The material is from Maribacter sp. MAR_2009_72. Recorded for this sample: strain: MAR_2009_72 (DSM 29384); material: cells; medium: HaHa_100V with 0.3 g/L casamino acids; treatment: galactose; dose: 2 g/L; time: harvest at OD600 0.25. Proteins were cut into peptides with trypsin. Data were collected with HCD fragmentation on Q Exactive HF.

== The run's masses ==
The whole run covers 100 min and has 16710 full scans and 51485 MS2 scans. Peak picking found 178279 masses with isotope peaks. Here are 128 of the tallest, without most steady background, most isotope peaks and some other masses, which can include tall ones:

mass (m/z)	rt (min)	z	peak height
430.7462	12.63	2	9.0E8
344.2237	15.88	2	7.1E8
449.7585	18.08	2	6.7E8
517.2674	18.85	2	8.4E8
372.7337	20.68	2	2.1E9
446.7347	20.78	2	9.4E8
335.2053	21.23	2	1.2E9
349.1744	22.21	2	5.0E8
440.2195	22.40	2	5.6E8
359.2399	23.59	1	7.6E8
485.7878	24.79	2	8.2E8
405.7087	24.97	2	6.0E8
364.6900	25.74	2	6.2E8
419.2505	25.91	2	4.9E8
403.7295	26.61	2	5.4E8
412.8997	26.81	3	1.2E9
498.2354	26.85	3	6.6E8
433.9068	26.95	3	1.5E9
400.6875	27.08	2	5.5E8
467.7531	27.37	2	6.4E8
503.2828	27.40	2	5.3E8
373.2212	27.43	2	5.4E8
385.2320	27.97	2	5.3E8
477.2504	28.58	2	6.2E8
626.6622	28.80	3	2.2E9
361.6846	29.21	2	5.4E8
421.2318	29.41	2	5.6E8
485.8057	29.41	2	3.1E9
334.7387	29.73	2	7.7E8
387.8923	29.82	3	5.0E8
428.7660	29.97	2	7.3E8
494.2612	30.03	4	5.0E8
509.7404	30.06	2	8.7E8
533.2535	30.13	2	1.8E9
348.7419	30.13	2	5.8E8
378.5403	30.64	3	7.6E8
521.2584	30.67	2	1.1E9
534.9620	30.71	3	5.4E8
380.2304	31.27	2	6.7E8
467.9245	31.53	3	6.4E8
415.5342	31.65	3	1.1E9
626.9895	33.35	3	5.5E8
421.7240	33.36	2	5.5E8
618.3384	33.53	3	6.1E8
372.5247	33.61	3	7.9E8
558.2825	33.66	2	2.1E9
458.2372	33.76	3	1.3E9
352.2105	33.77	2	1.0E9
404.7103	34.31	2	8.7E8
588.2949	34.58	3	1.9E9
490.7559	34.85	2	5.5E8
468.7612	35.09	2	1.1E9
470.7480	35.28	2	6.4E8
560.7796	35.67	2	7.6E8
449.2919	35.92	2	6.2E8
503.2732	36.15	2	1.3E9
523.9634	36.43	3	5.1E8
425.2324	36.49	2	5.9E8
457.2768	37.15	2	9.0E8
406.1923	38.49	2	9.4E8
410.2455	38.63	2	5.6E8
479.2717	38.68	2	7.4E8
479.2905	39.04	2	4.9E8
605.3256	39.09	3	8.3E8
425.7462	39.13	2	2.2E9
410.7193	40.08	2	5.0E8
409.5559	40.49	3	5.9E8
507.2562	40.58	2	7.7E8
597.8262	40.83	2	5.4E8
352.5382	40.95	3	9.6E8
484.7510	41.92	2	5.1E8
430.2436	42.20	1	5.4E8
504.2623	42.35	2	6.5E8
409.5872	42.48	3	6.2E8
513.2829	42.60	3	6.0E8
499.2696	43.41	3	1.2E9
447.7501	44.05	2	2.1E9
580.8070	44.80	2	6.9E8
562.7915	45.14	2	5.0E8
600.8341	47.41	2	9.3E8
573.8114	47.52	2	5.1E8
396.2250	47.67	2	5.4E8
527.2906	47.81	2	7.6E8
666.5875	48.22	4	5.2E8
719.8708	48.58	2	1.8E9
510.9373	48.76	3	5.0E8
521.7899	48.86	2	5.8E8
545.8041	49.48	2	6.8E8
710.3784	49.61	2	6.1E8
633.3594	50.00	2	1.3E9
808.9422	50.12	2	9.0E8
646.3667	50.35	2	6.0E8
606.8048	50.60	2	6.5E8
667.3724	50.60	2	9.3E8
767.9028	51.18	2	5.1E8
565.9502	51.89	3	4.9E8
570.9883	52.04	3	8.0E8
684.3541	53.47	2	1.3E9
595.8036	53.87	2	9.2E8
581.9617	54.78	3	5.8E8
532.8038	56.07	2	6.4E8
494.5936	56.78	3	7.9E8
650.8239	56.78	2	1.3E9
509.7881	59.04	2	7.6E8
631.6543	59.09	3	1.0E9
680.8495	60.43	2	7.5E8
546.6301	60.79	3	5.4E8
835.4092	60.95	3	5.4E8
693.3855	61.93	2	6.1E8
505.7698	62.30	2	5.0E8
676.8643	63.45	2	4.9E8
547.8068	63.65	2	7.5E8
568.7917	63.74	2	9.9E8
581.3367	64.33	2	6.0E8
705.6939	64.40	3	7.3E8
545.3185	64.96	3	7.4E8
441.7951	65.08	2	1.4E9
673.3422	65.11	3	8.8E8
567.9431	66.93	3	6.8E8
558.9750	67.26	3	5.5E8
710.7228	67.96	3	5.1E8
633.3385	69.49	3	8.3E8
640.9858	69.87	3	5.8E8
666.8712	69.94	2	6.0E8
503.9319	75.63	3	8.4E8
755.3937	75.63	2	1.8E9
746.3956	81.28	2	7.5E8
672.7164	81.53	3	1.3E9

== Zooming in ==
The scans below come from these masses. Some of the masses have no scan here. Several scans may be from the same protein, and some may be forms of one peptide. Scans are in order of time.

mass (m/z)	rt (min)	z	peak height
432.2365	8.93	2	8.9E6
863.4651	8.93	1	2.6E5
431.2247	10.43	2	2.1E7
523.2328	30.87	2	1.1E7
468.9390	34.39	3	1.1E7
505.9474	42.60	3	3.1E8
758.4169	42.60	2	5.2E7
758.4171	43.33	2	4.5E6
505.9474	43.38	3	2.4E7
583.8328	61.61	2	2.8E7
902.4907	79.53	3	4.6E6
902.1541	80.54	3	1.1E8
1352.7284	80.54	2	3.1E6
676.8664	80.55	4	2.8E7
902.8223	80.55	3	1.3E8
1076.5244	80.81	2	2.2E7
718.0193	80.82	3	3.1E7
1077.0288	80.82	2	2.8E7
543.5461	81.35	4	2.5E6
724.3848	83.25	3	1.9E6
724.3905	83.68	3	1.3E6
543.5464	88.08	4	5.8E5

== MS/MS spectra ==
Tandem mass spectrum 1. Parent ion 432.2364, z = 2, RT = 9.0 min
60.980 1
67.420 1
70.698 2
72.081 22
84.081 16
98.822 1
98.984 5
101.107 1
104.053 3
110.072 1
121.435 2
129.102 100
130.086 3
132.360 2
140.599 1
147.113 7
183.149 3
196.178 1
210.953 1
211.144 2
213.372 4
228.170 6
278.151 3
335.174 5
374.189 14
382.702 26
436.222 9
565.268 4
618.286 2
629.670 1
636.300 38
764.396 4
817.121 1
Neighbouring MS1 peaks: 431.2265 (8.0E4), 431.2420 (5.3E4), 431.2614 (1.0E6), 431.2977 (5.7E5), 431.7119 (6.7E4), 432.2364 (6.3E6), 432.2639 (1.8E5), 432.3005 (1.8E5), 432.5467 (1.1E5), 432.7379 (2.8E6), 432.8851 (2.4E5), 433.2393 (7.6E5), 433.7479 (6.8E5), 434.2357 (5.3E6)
Shortlist:
1. VKAETGMK (prob. 99%)
Ion assignments:
129.102: y_1-H2O
636.300: y_6
382.702: y_7++
72.081: immonium V
84.081: immonium K-NH3
374.189: y_7-NH3++
436.222: y_4
147.113: y_1
228.170: b_2
335.174: y_3
764.396: y_7
565.268: y_5
130.086: y_1-NH3
104.053: immonium M
278.151: y_2
618.286: y_6-H2O
211.144: b_2-NH3
101.107: immonium K

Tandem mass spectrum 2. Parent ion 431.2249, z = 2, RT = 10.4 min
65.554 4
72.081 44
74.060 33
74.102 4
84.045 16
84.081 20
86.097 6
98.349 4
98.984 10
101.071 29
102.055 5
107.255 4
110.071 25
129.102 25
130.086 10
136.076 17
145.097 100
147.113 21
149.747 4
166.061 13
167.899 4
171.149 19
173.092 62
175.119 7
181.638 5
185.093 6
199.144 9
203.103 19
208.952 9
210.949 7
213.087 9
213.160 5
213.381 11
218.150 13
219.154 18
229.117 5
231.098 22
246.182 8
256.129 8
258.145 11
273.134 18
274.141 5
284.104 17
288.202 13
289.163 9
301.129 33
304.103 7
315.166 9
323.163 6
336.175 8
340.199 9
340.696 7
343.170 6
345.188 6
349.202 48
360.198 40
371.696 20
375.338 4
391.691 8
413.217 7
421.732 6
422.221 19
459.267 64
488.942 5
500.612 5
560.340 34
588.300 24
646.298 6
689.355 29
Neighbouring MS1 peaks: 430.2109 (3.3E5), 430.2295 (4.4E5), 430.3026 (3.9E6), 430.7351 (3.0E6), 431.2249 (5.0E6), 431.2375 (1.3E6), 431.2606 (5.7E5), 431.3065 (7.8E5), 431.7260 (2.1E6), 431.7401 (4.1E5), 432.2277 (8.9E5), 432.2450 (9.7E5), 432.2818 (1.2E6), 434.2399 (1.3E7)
Shortlist:
1. TATEVANR (prob. 99%)
Ion assignments:
145.097: a_2
459.267: y_4
173.092: b_2
72.081: immonium V
360.198: y_3
74.060: a_1
689.355: y_6
588.300: y_5
231.098: internal TE
371.696: y_7-H2O++
422.221: prec-H2O++
203.103: internal TE-CO
84.045: immonium E-H2O
289.163: y_2
213.087: internal TE-H2O
336.175: y_6-H2O++
256.129: b_3-H2O
175.119: y_1
345.188: y_6++
343.170: y_3-NH3
274.141: b_3
229.117: internal EV
102.055: immonium E

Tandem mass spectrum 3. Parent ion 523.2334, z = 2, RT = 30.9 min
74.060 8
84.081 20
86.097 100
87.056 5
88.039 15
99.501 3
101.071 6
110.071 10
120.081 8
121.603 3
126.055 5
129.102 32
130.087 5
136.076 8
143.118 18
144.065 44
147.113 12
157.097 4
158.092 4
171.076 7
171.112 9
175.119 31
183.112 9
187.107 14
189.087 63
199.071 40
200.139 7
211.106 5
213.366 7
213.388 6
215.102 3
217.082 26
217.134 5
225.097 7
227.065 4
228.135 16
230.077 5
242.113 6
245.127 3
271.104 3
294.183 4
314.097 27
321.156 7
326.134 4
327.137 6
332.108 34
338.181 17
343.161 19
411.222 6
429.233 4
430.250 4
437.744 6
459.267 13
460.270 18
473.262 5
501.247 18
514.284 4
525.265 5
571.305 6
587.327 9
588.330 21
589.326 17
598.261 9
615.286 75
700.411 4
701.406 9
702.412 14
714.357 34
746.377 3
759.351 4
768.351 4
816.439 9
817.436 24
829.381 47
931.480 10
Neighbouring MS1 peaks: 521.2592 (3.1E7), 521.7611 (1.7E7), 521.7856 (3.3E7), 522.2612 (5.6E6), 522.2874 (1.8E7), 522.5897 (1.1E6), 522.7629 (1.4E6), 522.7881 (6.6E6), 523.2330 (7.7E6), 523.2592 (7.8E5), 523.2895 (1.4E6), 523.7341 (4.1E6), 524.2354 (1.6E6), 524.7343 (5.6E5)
Shortlist:
1. DTDVNYYR (prob. 99%)
Ion assignments:
615.286: y_4
189.087: a_2
829.381: y_6
199.071: b_2-H2O
714.357: y_5
332.108: b_3
175.119: y_1
314.097: b_3-H2O
217.082: b_2
501.247: y_3
338.181: y_2
88.039: a_1
187.107: internal DV-CO
598.261: y_4-NH3
136.076: immonium Y
74.060: immonium T
321.156: y_2-NH3
87.056: immonium N
158.092: y_1-NH3
215.102: internal DV
Probable co-eluting peptide: LNDLQGNLR, charge 2, m/z 521.79; its peaks: b_2 228.135, b_3 343.161, y_4 459.267, y_5 587.327, y_6 700.411

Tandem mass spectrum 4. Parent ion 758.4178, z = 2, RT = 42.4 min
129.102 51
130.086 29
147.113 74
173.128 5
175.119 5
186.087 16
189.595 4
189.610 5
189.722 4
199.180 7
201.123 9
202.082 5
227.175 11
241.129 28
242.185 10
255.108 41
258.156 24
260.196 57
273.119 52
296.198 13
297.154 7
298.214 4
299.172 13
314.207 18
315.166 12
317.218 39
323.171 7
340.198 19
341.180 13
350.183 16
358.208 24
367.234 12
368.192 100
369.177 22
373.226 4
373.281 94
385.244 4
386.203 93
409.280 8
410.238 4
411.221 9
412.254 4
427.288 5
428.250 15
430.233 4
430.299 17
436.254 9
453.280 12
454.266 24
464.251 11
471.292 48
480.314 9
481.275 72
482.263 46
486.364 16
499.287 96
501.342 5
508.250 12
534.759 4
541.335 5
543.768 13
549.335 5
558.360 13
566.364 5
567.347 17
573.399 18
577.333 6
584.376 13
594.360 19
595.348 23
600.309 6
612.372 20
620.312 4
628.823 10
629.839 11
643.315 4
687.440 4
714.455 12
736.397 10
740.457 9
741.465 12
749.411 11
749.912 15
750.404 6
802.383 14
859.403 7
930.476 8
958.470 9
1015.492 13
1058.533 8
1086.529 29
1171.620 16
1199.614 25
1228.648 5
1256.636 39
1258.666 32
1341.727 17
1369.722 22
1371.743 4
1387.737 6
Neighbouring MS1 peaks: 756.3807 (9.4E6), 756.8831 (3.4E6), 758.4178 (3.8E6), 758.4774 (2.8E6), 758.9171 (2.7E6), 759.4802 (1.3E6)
Shortlist:
1. TRPGNFEGVGALGLK (prob. 99%)
Ion assignments:
147.113: y_1
260.196: y_2
129.102: y_1-H2O
317.218: y_3
1256.636: b_13
1258.666: y_13
1086.529: b_11
130.086: y_1-NH3
241.129: b_2-NH3
1199.614: b_12
258.156: b_2
1369.722: b_14
1341.727: a_14
430.299: y_4
1171.620: a_12
749.912: prec-H2O++ M+1
802.383: b_7
299.172: internal GALG
1015.492: b_10
558.360: y_6
543.768: b_11++
714.455: y_8
508.250: b_10++
749.411: prec-H2O++
629.839: y_13++
628.823: b_13++
242.185: y_2-H2O
958.470: b_9
930.476: a_9
1058.533: a_11
859.403: b_8
600.309: b_12++
501.342: y_5
1228.648: a_13
541.335: y_6-NH3
534.759: b_11-H2O++
620.312: b_13-NH3++

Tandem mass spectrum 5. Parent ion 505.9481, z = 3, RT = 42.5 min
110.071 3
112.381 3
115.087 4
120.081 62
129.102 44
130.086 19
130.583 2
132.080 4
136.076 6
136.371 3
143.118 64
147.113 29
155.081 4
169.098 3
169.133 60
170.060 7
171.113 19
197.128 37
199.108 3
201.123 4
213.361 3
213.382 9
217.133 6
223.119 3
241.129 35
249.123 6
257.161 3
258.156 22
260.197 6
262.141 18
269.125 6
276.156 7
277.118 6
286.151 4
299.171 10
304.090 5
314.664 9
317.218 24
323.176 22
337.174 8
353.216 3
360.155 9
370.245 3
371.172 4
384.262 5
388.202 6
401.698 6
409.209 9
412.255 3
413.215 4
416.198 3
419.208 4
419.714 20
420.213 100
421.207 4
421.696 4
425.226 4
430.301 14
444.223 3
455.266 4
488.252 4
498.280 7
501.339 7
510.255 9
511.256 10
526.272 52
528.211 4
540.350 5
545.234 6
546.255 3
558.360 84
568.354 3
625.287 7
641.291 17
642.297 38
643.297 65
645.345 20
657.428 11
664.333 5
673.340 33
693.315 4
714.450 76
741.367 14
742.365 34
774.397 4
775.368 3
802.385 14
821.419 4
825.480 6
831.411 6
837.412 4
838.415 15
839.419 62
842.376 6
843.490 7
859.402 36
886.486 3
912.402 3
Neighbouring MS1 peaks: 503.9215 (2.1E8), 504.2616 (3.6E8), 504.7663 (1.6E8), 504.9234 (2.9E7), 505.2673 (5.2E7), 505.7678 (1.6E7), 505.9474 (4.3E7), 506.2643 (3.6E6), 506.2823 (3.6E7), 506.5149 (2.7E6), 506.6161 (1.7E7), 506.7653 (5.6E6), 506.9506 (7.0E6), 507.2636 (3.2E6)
Same neutral mass as scan 4, at another charge and at about the same time. The peaks in common include that scan's b_8, y_1, y_2, y_3, y_4, y_5, y_6 and y_8.
Shortlist:
1. TRPGNFEGVGALGLK (prob. 99%)
Ion assignments:
558.360: y_6
714.450: y_8
120.081: immonium F
526.272: b_5
129.102: y_1-H2O
859.402: b_8
241.129: b_2-NH3
673.340: b_6
147.113: y_1
317.218: y_3
258.156: b_2
645.345: a_6
130.086: y_1-NH3
430.301: y_4
802.385: b_7
657.428: y_7
299.171: internal GALG
337.174: b_6++
498.280: a_5
843.490: y_9
501.339: y_5
831.411: a_8
545.234: internal PGNFE
825.480: y_9-H2O
260.197: y_2
269.125: internal PGN
842.376: b_8-NH3
401.698: b_7++
425.226: internal RPGN
421.696: b_8-NH3++

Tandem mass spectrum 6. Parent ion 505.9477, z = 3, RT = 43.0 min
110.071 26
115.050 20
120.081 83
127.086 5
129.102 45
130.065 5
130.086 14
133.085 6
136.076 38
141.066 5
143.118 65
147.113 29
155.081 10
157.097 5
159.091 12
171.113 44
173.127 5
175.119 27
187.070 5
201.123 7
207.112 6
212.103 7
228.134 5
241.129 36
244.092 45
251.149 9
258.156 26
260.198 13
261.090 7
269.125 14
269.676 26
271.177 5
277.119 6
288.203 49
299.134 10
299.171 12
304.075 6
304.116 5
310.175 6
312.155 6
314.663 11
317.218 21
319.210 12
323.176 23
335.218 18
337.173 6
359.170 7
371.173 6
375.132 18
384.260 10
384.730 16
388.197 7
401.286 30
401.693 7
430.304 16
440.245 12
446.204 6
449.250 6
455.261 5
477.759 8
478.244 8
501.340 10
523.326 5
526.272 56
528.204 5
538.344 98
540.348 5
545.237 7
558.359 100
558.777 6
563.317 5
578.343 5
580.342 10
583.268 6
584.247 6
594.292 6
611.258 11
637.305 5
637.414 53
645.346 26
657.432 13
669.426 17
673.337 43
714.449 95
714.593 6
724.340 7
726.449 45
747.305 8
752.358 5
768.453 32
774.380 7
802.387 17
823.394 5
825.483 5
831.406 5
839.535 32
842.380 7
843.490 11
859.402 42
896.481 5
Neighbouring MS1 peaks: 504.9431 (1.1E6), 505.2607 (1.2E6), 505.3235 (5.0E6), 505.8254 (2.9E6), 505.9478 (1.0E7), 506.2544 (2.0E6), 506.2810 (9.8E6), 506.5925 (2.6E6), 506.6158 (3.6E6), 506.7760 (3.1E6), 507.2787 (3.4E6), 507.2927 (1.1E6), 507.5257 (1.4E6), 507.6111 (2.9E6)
The same neutral mass as scan 4, in a different charge state. The peaks in common include that scan's b_8, y_1, y_2, y_3, y_4, y_5, y_6 and y_8.
Shortlist:
1. TRPGNFEGVGALGLK (prob. 99%)
Ion assignments:
558.359: y_6
714.449: y_8
120.081: immonium F
526.272: b_5
129.102: y_1-H2O
673.337: b_6
859.402: b_8
241.129: b_2-NH3
147.113: y_1
258.156: b_2
645.346: a_6
317.218: y_3
802.387: b_7
430.304: y_4
130.086: y_1-NH3
269.125: internal PGN
260.198: y_2
657.432: y_7
299.171: internal GALG
843.490: y_9
501.340: y_5
842.380: b_8-NH3
401.693: b_7++
545.237: internal PGNFE
337.173: b_6++
228.134: internal VGA
831.406: a_8
825.483: y_9-H2O

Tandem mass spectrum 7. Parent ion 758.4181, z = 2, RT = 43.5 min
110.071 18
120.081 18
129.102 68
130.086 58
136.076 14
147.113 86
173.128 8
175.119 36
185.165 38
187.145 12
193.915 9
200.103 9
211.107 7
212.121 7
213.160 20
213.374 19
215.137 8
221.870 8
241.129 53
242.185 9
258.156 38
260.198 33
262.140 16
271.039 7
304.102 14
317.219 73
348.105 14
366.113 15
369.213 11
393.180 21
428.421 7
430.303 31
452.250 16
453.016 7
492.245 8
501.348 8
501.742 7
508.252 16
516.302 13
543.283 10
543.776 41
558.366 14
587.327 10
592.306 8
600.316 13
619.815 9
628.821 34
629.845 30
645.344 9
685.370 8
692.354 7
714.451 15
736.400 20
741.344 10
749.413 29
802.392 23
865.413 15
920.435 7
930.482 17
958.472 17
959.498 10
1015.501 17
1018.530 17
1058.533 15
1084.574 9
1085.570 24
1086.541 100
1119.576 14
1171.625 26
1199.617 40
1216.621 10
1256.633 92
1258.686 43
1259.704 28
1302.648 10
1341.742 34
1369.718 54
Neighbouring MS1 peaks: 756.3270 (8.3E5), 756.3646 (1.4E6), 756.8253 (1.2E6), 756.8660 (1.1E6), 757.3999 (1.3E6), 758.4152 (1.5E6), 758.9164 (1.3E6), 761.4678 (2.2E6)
The same neutral mass as scan 6, in a different charge state and at about the same time. Recurring here: scan 6's b_7, y_1, y_2, y_3, y_4, y_5, y_6 and y_8.
Shortlist:
1. TRPGNFEGVGALGLK (prob. 99%)
Ion assignments:
1086.541: b_11
1256.633: b_13
147.113: y_1
317.219: y_3
129.102: y_1-H2O
130.086: y_1-NH3
1369.718: b_14
241.129: b_2-NH3
1258.686: y_13
543.776: b_11++
1199.617: b_12
258.156: b_2
628.821: b_13++
260.198: y_2
430.303: y_4
629.845: y_13++
749.413: prec-H2O++
1171.625: a_12
802.392: b_7
393.180: b_7-NH3++
120.081: immonium F
1015.501: b_10
958.472: b_9
930.482: a_9
508.252: b_10++
714.451: y_8
558.366: y_6
600.316: b_12++
242.185: y_2-H2O
619.815: b_13-H2O++
685.370: b_14++
501.348: y_5

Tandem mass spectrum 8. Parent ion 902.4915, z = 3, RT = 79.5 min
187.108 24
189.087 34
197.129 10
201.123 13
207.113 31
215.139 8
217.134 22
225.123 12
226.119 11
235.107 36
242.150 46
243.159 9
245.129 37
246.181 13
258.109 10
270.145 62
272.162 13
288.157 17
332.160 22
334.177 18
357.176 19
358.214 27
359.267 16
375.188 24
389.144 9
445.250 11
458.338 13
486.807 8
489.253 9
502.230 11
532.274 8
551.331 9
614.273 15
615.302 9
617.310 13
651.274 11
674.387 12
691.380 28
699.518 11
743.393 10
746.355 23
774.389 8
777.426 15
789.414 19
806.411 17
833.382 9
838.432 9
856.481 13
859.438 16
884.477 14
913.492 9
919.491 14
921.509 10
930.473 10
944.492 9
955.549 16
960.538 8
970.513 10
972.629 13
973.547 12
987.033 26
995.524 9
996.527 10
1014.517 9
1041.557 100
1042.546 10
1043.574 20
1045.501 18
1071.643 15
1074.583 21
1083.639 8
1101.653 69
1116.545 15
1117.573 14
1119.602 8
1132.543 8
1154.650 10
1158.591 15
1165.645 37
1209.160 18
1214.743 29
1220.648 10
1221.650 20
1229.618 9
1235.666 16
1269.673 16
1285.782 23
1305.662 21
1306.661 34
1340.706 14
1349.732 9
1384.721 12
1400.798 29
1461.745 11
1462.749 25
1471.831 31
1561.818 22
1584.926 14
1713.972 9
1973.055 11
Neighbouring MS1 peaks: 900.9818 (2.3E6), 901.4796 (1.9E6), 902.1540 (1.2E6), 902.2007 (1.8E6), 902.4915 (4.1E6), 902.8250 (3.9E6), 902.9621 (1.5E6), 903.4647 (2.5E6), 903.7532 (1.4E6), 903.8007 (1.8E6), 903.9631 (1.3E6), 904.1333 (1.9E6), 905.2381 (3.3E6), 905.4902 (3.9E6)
Shortlist:
1. STVSPFIMQELADALEGTDKIVLVK isolated at M+1 (prob. 99%)
Ion assignments:
1101.653: y_10
270.145: b_3-H2O
1165.645: y_21++
189.087: b_2
1471.831: y_14
1214.743: y_11
1400.798: y_13
358.214: internal PFI
987.033: y_18++
375.188: b_4
1285.782: y_12
746.355: internal PFIMQE
332.160: internal SPF
1043.574: y_19++
1221.650: b_23-NH3++
357.176: b_4-H2O
1209.160: y_22++
288.157: b_3
359.267: y_3
1584.926: y_15
458.338: y_4
246.181: y_2
617.310: internal PFIMQ
502.230: internal IMQE
699.518: y_6
1973.055: y_18
921.509: y_17++
258.109: internal ADA
489.253: internal PFIM
551.331: y_10++
1713.972: y_16
486.807: y_9++
1083.639: y_10-H2O

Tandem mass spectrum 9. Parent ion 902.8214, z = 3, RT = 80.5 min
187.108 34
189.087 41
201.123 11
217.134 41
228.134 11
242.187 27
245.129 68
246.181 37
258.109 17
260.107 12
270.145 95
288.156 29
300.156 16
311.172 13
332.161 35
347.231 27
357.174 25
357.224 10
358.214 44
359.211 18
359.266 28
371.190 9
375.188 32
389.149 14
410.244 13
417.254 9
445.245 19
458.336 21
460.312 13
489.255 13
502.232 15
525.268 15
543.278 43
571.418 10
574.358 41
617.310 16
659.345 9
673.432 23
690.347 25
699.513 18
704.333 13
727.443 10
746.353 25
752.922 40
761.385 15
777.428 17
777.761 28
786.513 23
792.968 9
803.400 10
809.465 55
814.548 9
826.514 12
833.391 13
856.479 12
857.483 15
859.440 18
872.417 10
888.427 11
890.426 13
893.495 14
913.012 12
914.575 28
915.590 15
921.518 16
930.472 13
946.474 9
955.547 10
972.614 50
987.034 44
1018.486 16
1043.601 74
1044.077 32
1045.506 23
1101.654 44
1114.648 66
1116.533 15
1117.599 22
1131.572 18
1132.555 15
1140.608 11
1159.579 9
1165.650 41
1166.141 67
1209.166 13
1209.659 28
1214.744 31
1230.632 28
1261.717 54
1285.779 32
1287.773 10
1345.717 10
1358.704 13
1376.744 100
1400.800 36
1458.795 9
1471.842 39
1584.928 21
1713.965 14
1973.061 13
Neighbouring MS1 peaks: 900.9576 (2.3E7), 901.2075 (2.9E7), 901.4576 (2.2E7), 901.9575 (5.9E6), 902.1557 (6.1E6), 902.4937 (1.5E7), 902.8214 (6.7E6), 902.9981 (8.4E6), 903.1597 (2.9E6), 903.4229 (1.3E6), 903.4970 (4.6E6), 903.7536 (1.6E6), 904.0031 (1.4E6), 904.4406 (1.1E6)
Shortlist:
1. STVSPFIMQELADALEGTDKIVLVK isolated at M+2 (prob. 99%)
Ion assignments:
270.145: b_3-H2O
972.614: y_9
1101.654: y_10
358.214: internal PFI
987.034: y_18++
189.087: b_2
1165.650: y_21++
1471.842: y_14
246.181: y_2
1400.800: y_13
332.161: internal SPF
375.188: b_4
1285.779: y_12
1214.744: y_11
288.156: b_3
359.266: y_3
1209.659: y_22++ M+1
746.353: internal PFIMQE
357.174: b_4-H2O
1584.928: y_15
458.336: y_4
445.245: internal SPFI
699.513: y_6
258.109: internal ADA
921.518: y_17++
617.310: internal PFIMQ
300.156: internal LAD
857.483: y_16++
502.232: internal IMQE
915.590: y_8
1713.965: y_16
389.149: internal MQE
1209.166: y_22++
489.255: internal PFIM
1973.061: y_18
913.012: y_17-NH3++
571.418: y_5
792.968: y_15++
814.548: y_7

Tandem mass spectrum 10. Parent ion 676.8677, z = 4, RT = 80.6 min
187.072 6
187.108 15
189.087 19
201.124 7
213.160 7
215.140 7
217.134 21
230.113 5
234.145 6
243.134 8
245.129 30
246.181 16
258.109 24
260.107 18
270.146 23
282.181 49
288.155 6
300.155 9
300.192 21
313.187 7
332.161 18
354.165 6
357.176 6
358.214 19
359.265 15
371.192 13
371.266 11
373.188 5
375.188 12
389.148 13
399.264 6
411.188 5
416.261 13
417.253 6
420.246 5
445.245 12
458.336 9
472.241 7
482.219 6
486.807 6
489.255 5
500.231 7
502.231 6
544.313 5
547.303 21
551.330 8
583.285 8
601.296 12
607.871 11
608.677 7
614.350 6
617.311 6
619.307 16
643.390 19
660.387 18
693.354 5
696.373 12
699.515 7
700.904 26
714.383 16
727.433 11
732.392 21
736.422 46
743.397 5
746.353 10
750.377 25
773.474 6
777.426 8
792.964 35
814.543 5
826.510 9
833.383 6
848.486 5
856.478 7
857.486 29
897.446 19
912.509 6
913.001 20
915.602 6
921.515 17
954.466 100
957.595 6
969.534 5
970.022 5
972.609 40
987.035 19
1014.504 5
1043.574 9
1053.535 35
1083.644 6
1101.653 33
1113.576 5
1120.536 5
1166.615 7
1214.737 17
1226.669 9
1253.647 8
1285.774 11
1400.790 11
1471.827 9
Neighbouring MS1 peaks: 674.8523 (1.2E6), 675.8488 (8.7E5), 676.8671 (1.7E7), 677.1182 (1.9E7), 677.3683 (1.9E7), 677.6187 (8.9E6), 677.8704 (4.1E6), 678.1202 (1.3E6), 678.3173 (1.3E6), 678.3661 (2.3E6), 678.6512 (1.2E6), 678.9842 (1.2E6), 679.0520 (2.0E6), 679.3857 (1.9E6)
Shortlist:
1. STVSPFIMQELADALEGTDKIVLVK (prob. 99%)
Ion assignments:
736.422: y_14++
972.609: y_9
792.964: y_15++
1101.653: y_10
245.129: internal PF
857.486: y_16++
700.904: y_13++
258.109: internal QE
270.146: b_3-H2O
732.392: b_7
217.134: internal PF-CO
913.001: y_17-NH3++
987.035: y_18++
643.390: y_12++
358.214: internal PFI
189.087: b_2
332.161: internal SPF
260.107: internal MQ
921.515: y_17++
1214.737: y_11
714.383: b_7-H2O
619.307: b_6
246.181: y_2
187.108: internal VS
359.265: y_3
371.192: internal QEL
389.148: internal MQE
375.188: b_4
445.245: internal SPFI
601.296: b_6-H2O
607.871: y_11++
1285.774: y_12
1400.790: y_13
746.353: internal PFIMQE
300.155: internal LAD
458.336: y_4
1471.827: y_14
1043.574: y_19++
243.134: internal EL
551.330: y_10++
777.426: y_21+++
699.515: y_6
215.140: internal EL-CO
213.160: internal IV
201.124: internal TV
472.241: b_5
357.176: b_4-H2O
1083.644: y_10-H2O
288.155: b_3
502.231: internal IMQE
912.509: y_17-H2O++
399.264: y_7-NH3++
486.807: y_9++
187.072: internal AD
617.311: internal PFIMQ
1120.536: b_10
230.113: internal QE-CO
848.486: y_16-H2O++
489.255: internal PFIM
814.543: y_7
373.188: internal IMQ

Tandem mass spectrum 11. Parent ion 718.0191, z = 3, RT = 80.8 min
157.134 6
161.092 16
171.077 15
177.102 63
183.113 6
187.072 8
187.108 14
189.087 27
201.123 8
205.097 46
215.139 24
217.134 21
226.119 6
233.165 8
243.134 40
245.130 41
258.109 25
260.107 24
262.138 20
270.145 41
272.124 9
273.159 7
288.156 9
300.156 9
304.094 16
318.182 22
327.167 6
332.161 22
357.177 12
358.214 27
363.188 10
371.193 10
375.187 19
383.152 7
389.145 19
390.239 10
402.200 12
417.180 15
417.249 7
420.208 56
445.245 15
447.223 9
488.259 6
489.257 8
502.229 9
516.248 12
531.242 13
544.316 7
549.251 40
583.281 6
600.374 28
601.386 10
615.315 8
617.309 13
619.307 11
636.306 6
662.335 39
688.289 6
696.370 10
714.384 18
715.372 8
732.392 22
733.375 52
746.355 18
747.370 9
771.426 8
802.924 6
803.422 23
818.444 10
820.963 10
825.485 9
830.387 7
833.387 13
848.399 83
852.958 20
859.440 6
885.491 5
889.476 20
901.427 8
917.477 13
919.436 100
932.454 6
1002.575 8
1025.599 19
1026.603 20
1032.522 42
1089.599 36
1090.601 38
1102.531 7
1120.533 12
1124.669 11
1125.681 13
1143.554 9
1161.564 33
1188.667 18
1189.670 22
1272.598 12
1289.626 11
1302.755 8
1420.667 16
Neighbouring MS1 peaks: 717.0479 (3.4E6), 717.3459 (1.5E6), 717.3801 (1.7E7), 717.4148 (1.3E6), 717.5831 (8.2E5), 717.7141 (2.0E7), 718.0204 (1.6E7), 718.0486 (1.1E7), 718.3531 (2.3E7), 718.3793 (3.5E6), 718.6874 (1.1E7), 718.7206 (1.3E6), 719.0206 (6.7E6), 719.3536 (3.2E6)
Against scan 10, this peptide measures about 552.41 Da lighter. Recurring here: that scan's b_2, b_3, b_4, b_6, b_7 and b_10. Moved by the same mass: scan 10's y_7 to 262.138 (y_2 here), y_9 to 420.208 (y_4 here), y_10 to 549.251 (y_5 here), y_11 to 662.335 (y_6 here), y_12 to 733.375 (y_7 here).
Shortlist:
1. STVSPFIMQELADALEGTDK (prob. 99%)
Ion assignments:
919.436: y_9
848.399: y_8
420.208: y_4
733.375: y_7
1032.522: y_10
270.145: b_3-H2O
245.130: internal PF
243.134: internal EL
549.251: y_5
662.335: y_6
1161.564: y_11
358.214: internal PFI
189.087: b_2
258.109: internal QE
215.139: internal EL-CO
260.107: internal MQ
332.161: internal SPF
732.392: b_7
217.134: internal PF-CO
262.138: y_2
375.187: b_4
714.384: b_7-H2O
746.355: internal PFIMQE
1420.667: y_13
161.092: a_2
445.245: internal SPFI
171.077: b_2-H2O
187.108: internal VS
531.242: y_5-H2O
617.309: internal PFIMQ
402.200: y_4-H2O
357.177: b_4-H2O
1272.598: y_12-NH3
1120.533: b_10
1289.626: y_12
619.307: b_6
363.188: y_3
371.193: internal QEL
300.156: internal LAD
288.156: b_3
1143.554: y_11-H2O
187.072: internal AD
901.427: y_9-H2O
201.123: internal TV
1102.531: b_10-H2O
830.387: y_8-H2O
636.306: y_12-H2O++
183.113: internal TV-H2O

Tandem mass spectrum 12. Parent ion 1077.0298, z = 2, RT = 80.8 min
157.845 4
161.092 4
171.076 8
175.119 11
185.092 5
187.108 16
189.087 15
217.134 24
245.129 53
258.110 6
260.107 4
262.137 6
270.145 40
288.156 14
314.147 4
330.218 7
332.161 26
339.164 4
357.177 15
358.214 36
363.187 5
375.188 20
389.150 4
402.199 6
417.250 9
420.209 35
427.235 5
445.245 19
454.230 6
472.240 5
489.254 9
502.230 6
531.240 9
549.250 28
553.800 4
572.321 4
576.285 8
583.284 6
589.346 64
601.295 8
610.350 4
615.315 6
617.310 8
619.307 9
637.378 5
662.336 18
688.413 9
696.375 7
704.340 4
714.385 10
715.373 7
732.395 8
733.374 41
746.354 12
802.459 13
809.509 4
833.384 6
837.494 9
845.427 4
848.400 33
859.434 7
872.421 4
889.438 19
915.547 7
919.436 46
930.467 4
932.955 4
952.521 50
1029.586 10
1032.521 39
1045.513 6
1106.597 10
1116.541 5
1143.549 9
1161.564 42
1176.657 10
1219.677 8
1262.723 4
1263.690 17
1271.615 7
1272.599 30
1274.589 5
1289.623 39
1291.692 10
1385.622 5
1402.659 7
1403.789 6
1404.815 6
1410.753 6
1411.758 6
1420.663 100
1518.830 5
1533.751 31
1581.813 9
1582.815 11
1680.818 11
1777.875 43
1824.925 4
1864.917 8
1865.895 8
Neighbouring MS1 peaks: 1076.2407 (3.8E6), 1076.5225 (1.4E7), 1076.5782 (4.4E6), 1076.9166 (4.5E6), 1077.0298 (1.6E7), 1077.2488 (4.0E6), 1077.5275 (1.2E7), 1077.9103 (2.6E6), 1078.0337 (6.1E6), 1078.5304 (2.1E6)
Shortlist:
1. STVSPFIMQELADALEGTDK isolated at M+1 (prob. 99%)
Ion assignments:
1420.663: y_13
245.129: internal PF
919.436: y_9
1777.875: y_16
1161.564: y_11
733.374: y_7
270.145: b_3-H2O
1289.623: y_12
1032.521: y_10
358.214: internal PFI
420.209: y_4
848.400: y_8
1533.751: y_14
1272.599: y_12-NH3
549.250: y_5
332.161: internal SPF
217.134: internal PF-CO
375.188: b_4
889.438: y_16++
445.245: internal SPFI
662.336: y_6
187.108: internal VS
189.087: b_2
357.177: b_4-H2O
288.156: b_3
746.354: internal PFIMQE
1680.818: y_15
714.385: b_7-H2O
1143.549: y_11-H2O
619.307: b_6
489.254: internal PFIM
531.240: y_5-H2O
732.395: b_7
1864.917: y_17
617.310: internal PFIMQ
601.295: b_6-H2O
171.076: b_2-H2O
1271.615: y_12-H2O
1402.659: b_13-NH3
258.110: internal QE
454.230: b_5-H2O
262.137: y_2
402.199: y_4-H2O
502.230: internal IMQE
185.092: internal SP
363.187: y_3
472.240: b_5
932.955: y_17++
161.092: a_2
845.427: b_8-H2O
389.150: internal MQE
314.147: internal SPF-H2O
260.107: internal MQ

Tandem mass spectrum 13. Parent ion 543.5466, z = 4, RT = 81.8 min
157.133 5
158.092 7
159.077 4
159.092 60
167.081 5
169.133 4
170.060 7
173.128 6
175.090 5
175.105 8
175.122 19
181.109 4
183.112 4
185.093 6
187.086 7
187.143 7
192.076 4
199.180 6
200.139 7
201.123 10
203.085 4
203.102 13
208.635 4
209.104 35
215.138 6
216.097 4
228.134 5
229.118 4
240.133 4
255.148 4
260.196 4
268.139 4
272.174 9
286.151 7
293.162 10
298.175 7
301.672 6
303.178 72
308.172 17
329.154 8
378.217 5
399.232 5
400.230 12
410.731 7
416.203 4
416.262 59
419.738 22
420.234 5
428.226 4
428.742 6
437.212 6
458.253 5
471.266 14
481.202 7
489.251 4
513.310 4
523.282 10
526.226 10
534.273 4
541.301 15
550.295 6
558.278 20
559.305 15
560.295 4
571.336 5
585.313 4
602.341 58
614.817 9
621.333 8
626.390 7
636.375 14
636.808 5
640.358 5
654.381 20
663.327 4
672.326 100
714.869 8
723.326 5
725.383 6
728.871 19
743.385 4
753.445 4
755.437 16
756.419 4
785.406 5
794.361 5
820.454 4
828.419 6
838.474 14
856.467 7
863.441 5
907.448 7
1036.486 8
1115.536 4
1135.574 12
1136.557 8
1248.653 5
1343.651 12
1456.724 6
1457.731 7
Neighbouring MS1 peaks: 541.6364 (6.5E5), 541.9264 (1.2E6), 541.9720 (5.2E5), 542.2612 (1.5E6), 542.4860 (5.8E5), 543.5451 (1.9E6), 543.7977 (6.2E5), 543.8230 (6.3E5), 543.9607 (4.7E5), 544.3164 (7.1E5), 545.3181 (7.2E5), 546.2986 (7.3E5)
Shortlist:
1. AHVELALEHDIDLLWIGAR (prob. 99%)
Ion assignments:
672.326: b_12++
303.178: y_3
159.092: immonium W
416.262: y_4
602.341: y_5
209.104: b_2
558.278: b_10++
175.122: y_1
728.871: b_13++
308.172: b_3
541.301: y_14+++
1343.651: b_12
293.162: y_5-NH3++
201.123: internal VE-CO
614.817: b_11++
621.333: b_6
158.092: y_1-NH3
1457.731: b_13 M+1
286.151: y_3-NH3
481.202: internal HDID
437.212: b_4
301.672: y_5++
1456.724: b_13
550.295: b_5
785.406: b_14++
399.232: y_4-NH3
229.118: internal VE
208.635: y_4++
428.226: internal WIGA
181.109: a_2
1115.536: b_10
585.313: y_5-NH3
663.327: b_12-H2O++

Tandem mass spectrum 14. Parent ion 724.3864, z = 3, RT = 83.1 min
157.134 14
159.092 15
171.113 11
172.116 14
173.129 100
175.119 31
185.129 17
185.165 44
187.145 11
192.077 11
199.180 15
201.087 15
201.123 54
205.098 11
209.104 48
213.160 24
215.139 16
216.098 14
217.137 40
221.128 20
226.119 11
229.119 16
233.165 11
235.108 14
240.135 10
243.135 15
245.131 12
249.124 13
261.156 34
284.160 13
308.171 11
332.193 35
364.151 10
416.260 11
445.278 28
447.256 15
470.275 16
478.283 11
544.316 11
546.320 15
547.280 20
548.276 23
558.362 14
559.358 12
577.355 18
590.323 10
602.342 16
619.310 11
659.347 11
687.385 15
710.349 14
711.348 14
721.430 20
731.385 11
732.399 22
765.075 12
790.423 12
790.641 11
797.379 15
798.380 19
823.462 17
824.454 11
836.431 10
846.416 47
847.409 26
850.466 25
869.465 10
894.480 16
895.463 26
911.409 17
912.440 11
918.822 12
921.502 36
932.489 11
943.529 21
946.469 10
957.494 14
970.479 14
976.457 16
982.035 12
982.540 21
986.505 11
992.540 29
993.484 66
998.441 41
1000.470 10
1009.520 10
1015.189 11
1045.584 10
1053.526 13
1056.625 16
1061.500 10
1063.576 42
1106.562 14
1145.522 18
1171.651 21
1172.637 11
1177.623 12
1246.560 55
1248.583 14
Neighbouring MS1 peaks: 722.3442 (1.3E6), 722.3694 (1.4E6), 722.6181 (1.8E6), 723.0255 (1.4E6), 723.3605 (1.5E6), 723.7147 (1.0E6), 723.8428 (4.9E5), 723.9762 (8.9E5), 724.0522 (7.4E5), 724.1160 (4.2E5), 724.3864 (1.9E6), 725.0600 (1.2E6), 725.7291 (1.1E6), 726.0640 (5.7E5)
The same neutral mass as scan 13, in a different charge state. The peaks in common include scan 13's b_2, b_3, y_1, y_4 and y_5.
Shortlist:
1. AHVELALEHDIDLLWIGAR (prob. 90%)
Ion assignments:
209.104: b_2
175.119: y_1
982.540: y_17++ M+1
1171.651: y_10
943.529: y_8
1056.625: y_9
602.342: y_5
159.092: immonium W
982.035: y_17++
416.260: y_4
932.489: y_16++
308.171: b_3
869.465: b_15-H2O++

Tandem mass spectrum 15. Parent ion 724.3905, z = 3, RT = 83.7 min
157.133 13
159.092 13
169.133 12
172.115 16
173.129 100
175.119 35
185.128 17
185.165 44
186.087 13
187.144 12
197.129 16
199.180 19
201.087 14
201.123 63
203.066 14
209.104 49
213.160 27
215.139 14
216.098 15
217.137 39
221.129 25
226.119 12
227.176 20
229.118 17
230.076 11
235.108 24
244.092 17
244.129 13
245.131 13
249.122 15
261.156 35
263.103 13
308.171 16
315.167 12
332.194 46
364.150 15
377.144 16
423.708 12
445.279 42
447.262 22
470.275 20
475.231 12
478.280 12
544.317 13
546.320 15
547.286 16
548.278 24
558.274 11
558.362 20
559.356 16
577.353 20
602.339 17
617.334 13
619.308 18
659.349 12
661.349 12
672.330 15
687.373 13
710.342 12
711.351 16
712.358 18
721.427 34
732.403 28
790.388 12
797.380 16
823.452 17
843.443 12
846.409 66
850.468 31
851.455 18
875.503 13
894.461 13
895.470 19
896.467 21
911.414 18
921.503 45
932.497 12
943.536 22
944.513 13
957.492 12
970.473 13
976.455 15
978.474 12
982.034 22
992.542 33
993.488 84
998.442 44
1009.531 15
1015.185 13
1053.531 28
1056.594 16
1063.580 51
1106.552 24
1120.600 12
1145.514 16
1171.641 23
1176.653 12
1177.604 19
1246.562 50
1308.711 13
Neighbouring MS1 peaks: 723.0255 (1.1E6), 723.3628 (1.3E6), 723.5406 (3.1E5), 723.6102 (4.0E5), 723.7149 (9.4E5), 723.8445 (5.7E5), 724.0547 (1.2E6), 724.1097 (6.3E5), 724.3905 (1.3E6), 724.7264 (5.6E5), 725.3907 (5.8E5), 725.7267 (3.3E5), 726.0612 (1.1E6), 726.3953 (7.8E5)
Same neutral mass as scan 13, in a different charge state, but 2 min later. Shared peaks include scan 13's b_2, b_3, b_10++, b_12++, y_1 and y_5.
Shortlist:
1. AHVELALEHDIDLLWIGAR (prob. 90%)
Ion assignments:
209.104: b_2
175.119: y_1
1171.641: y_10
982.034: y_17++
943.536: y_8
602.339: y_5
308.171: b_3
672.330: b_12++
1308.711: y_11
159.092: immonium W
932.497: y_16++
558.274: b_10++

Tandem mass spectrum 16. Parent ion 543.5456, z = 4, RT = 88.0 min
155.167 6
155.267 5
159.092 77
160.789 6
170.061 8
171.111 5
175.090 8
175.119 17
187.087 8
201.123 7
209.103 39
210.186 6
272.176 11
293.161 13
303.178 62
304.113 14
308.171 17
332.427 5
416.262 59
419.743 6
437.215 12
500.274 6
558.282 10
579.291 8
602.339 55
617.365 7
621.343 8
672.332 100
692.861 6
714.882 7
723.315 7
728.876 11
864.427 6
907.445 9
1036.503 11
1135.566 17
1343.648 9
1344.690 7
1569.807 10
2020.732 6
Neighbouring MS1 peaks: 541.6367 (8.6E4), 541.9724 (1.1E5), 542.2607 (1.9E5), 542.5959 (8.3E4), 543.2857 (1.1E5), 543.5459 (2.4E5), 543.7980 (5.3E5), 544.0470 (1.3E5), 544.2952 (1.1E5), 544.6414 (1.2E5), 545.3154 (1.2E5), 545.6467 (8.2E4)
The same neutral mass as scan 15, at another charge, but 4 min later. The peaks in common include scan 15's b_2, b_3, b_10++, b_12++, y_1 and y_5.
Shortlist:
1. AHVELALEHDIDLLWIGAR (prob. 99%)
Ion assignments:
672.332: b_12++
159.092: immonium W
303.178: y_3
416.262: y_4
602.339: y_5
209.103: b_2
308.171: b_3
175.119: y_1
293.161: y_5-NH3++
437.215: b_4
728.876: b_13++
1569.807: b_14
558.282: b_10++
1343.648: b_12
621.343: b_6
171.111: internal IG

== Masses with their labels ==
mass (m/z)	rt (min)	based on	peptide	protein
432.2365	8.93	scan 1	VKAETGMK	chorismate mutase (A0A1H4JHV5)
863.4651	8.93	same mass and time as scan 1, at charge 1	VKAETGMK	chorismate mutase (A0A1H4JHV5)
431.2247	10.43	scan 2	TATEVANR	chorismate mutase (A0A1H4JHV5)
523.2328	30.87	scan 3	DTDVNYYR	chorismate mutase (A0A1H4JHV5)
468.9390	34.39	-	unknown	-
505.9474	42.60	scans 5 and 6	TRPGNFEGVGALGLK	chorismate mutase (A0A1H4JHV5)
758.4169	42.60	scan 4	TRPGNFEGVGALGLK	chorismate mutase (A0A1H4JHV5)
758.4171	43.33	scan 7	TRPGNFEGVGALGLK	chorismate mutase (A0A1H4JHV5)
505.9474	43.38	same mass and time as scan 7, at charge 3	TRPGNFEGVGALGLK	chorismate mutase (A0A1H4JHV5)
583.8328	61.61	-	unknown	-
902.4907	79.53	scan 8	STVSPFIMQELADALEGTDKIVLVK isolated at M+1	chorismate mutase (A0A1H4JHV5)
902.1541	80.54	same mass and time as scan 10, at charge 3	STVSPFIMQELADALEGTDKIVLVK	chorismate mutase (A0A1H4JHV5)
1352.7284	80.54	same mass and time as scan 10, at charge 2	STVSPFIMQELADALEGTDKIVLVK	chorismate mutase (A0A1H4JHV5)
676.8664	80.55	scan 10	STVSPFIMQELADALEGTDKIVLVK	chorismate mutase (A0A1H4JHV5)
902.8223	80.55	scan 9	STVSPFIMQELADALEGTDKIVLVK isolated at M+2	chorismate mutase (A0A1H4JHV5)
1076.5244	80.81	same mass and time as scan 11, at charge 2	STVSPFIMQELADALEGTDK	chorismate mutase (A0A1H4JHV5)
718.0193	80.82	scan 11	STVSPFIMQELADALEGTDK	chorismate mutase (A0A1H4JHV5)
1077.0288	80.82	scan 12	STVSPFIMQELADALEGTDK isolated at M+1	chorismate mutase (A0A1H4JHV5)
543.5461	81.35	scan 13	AHVELALEHDIDLLWIGAR	chorismate mutase (A0A1H4JHV5)
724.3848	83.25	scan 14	AHVELALEHDIDLLWIGAR	chorismate mutase (A0A1H4JHV5)
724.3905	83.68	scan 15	AHVELALEHDIDLLWIGAR	chorismate mutase (A0A1H4JHV5)
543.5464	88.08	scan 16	AHVELALEHDIDLLWIGAR	chorismate mutase (A0A1H4JHV5)

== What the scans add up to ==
- Scans 1, 2, 3, 4, 5, 6, 7, 8, 9, 10, 11, 12, 13, 14, 15 and 16: 7 peptides of chorismate mutase (SAMN05192540_0382, A0A1H4JHV5, Maribacter dokdonensis). These scans cover residues 43-50, 58-72 and 77-136 of its 360 residues.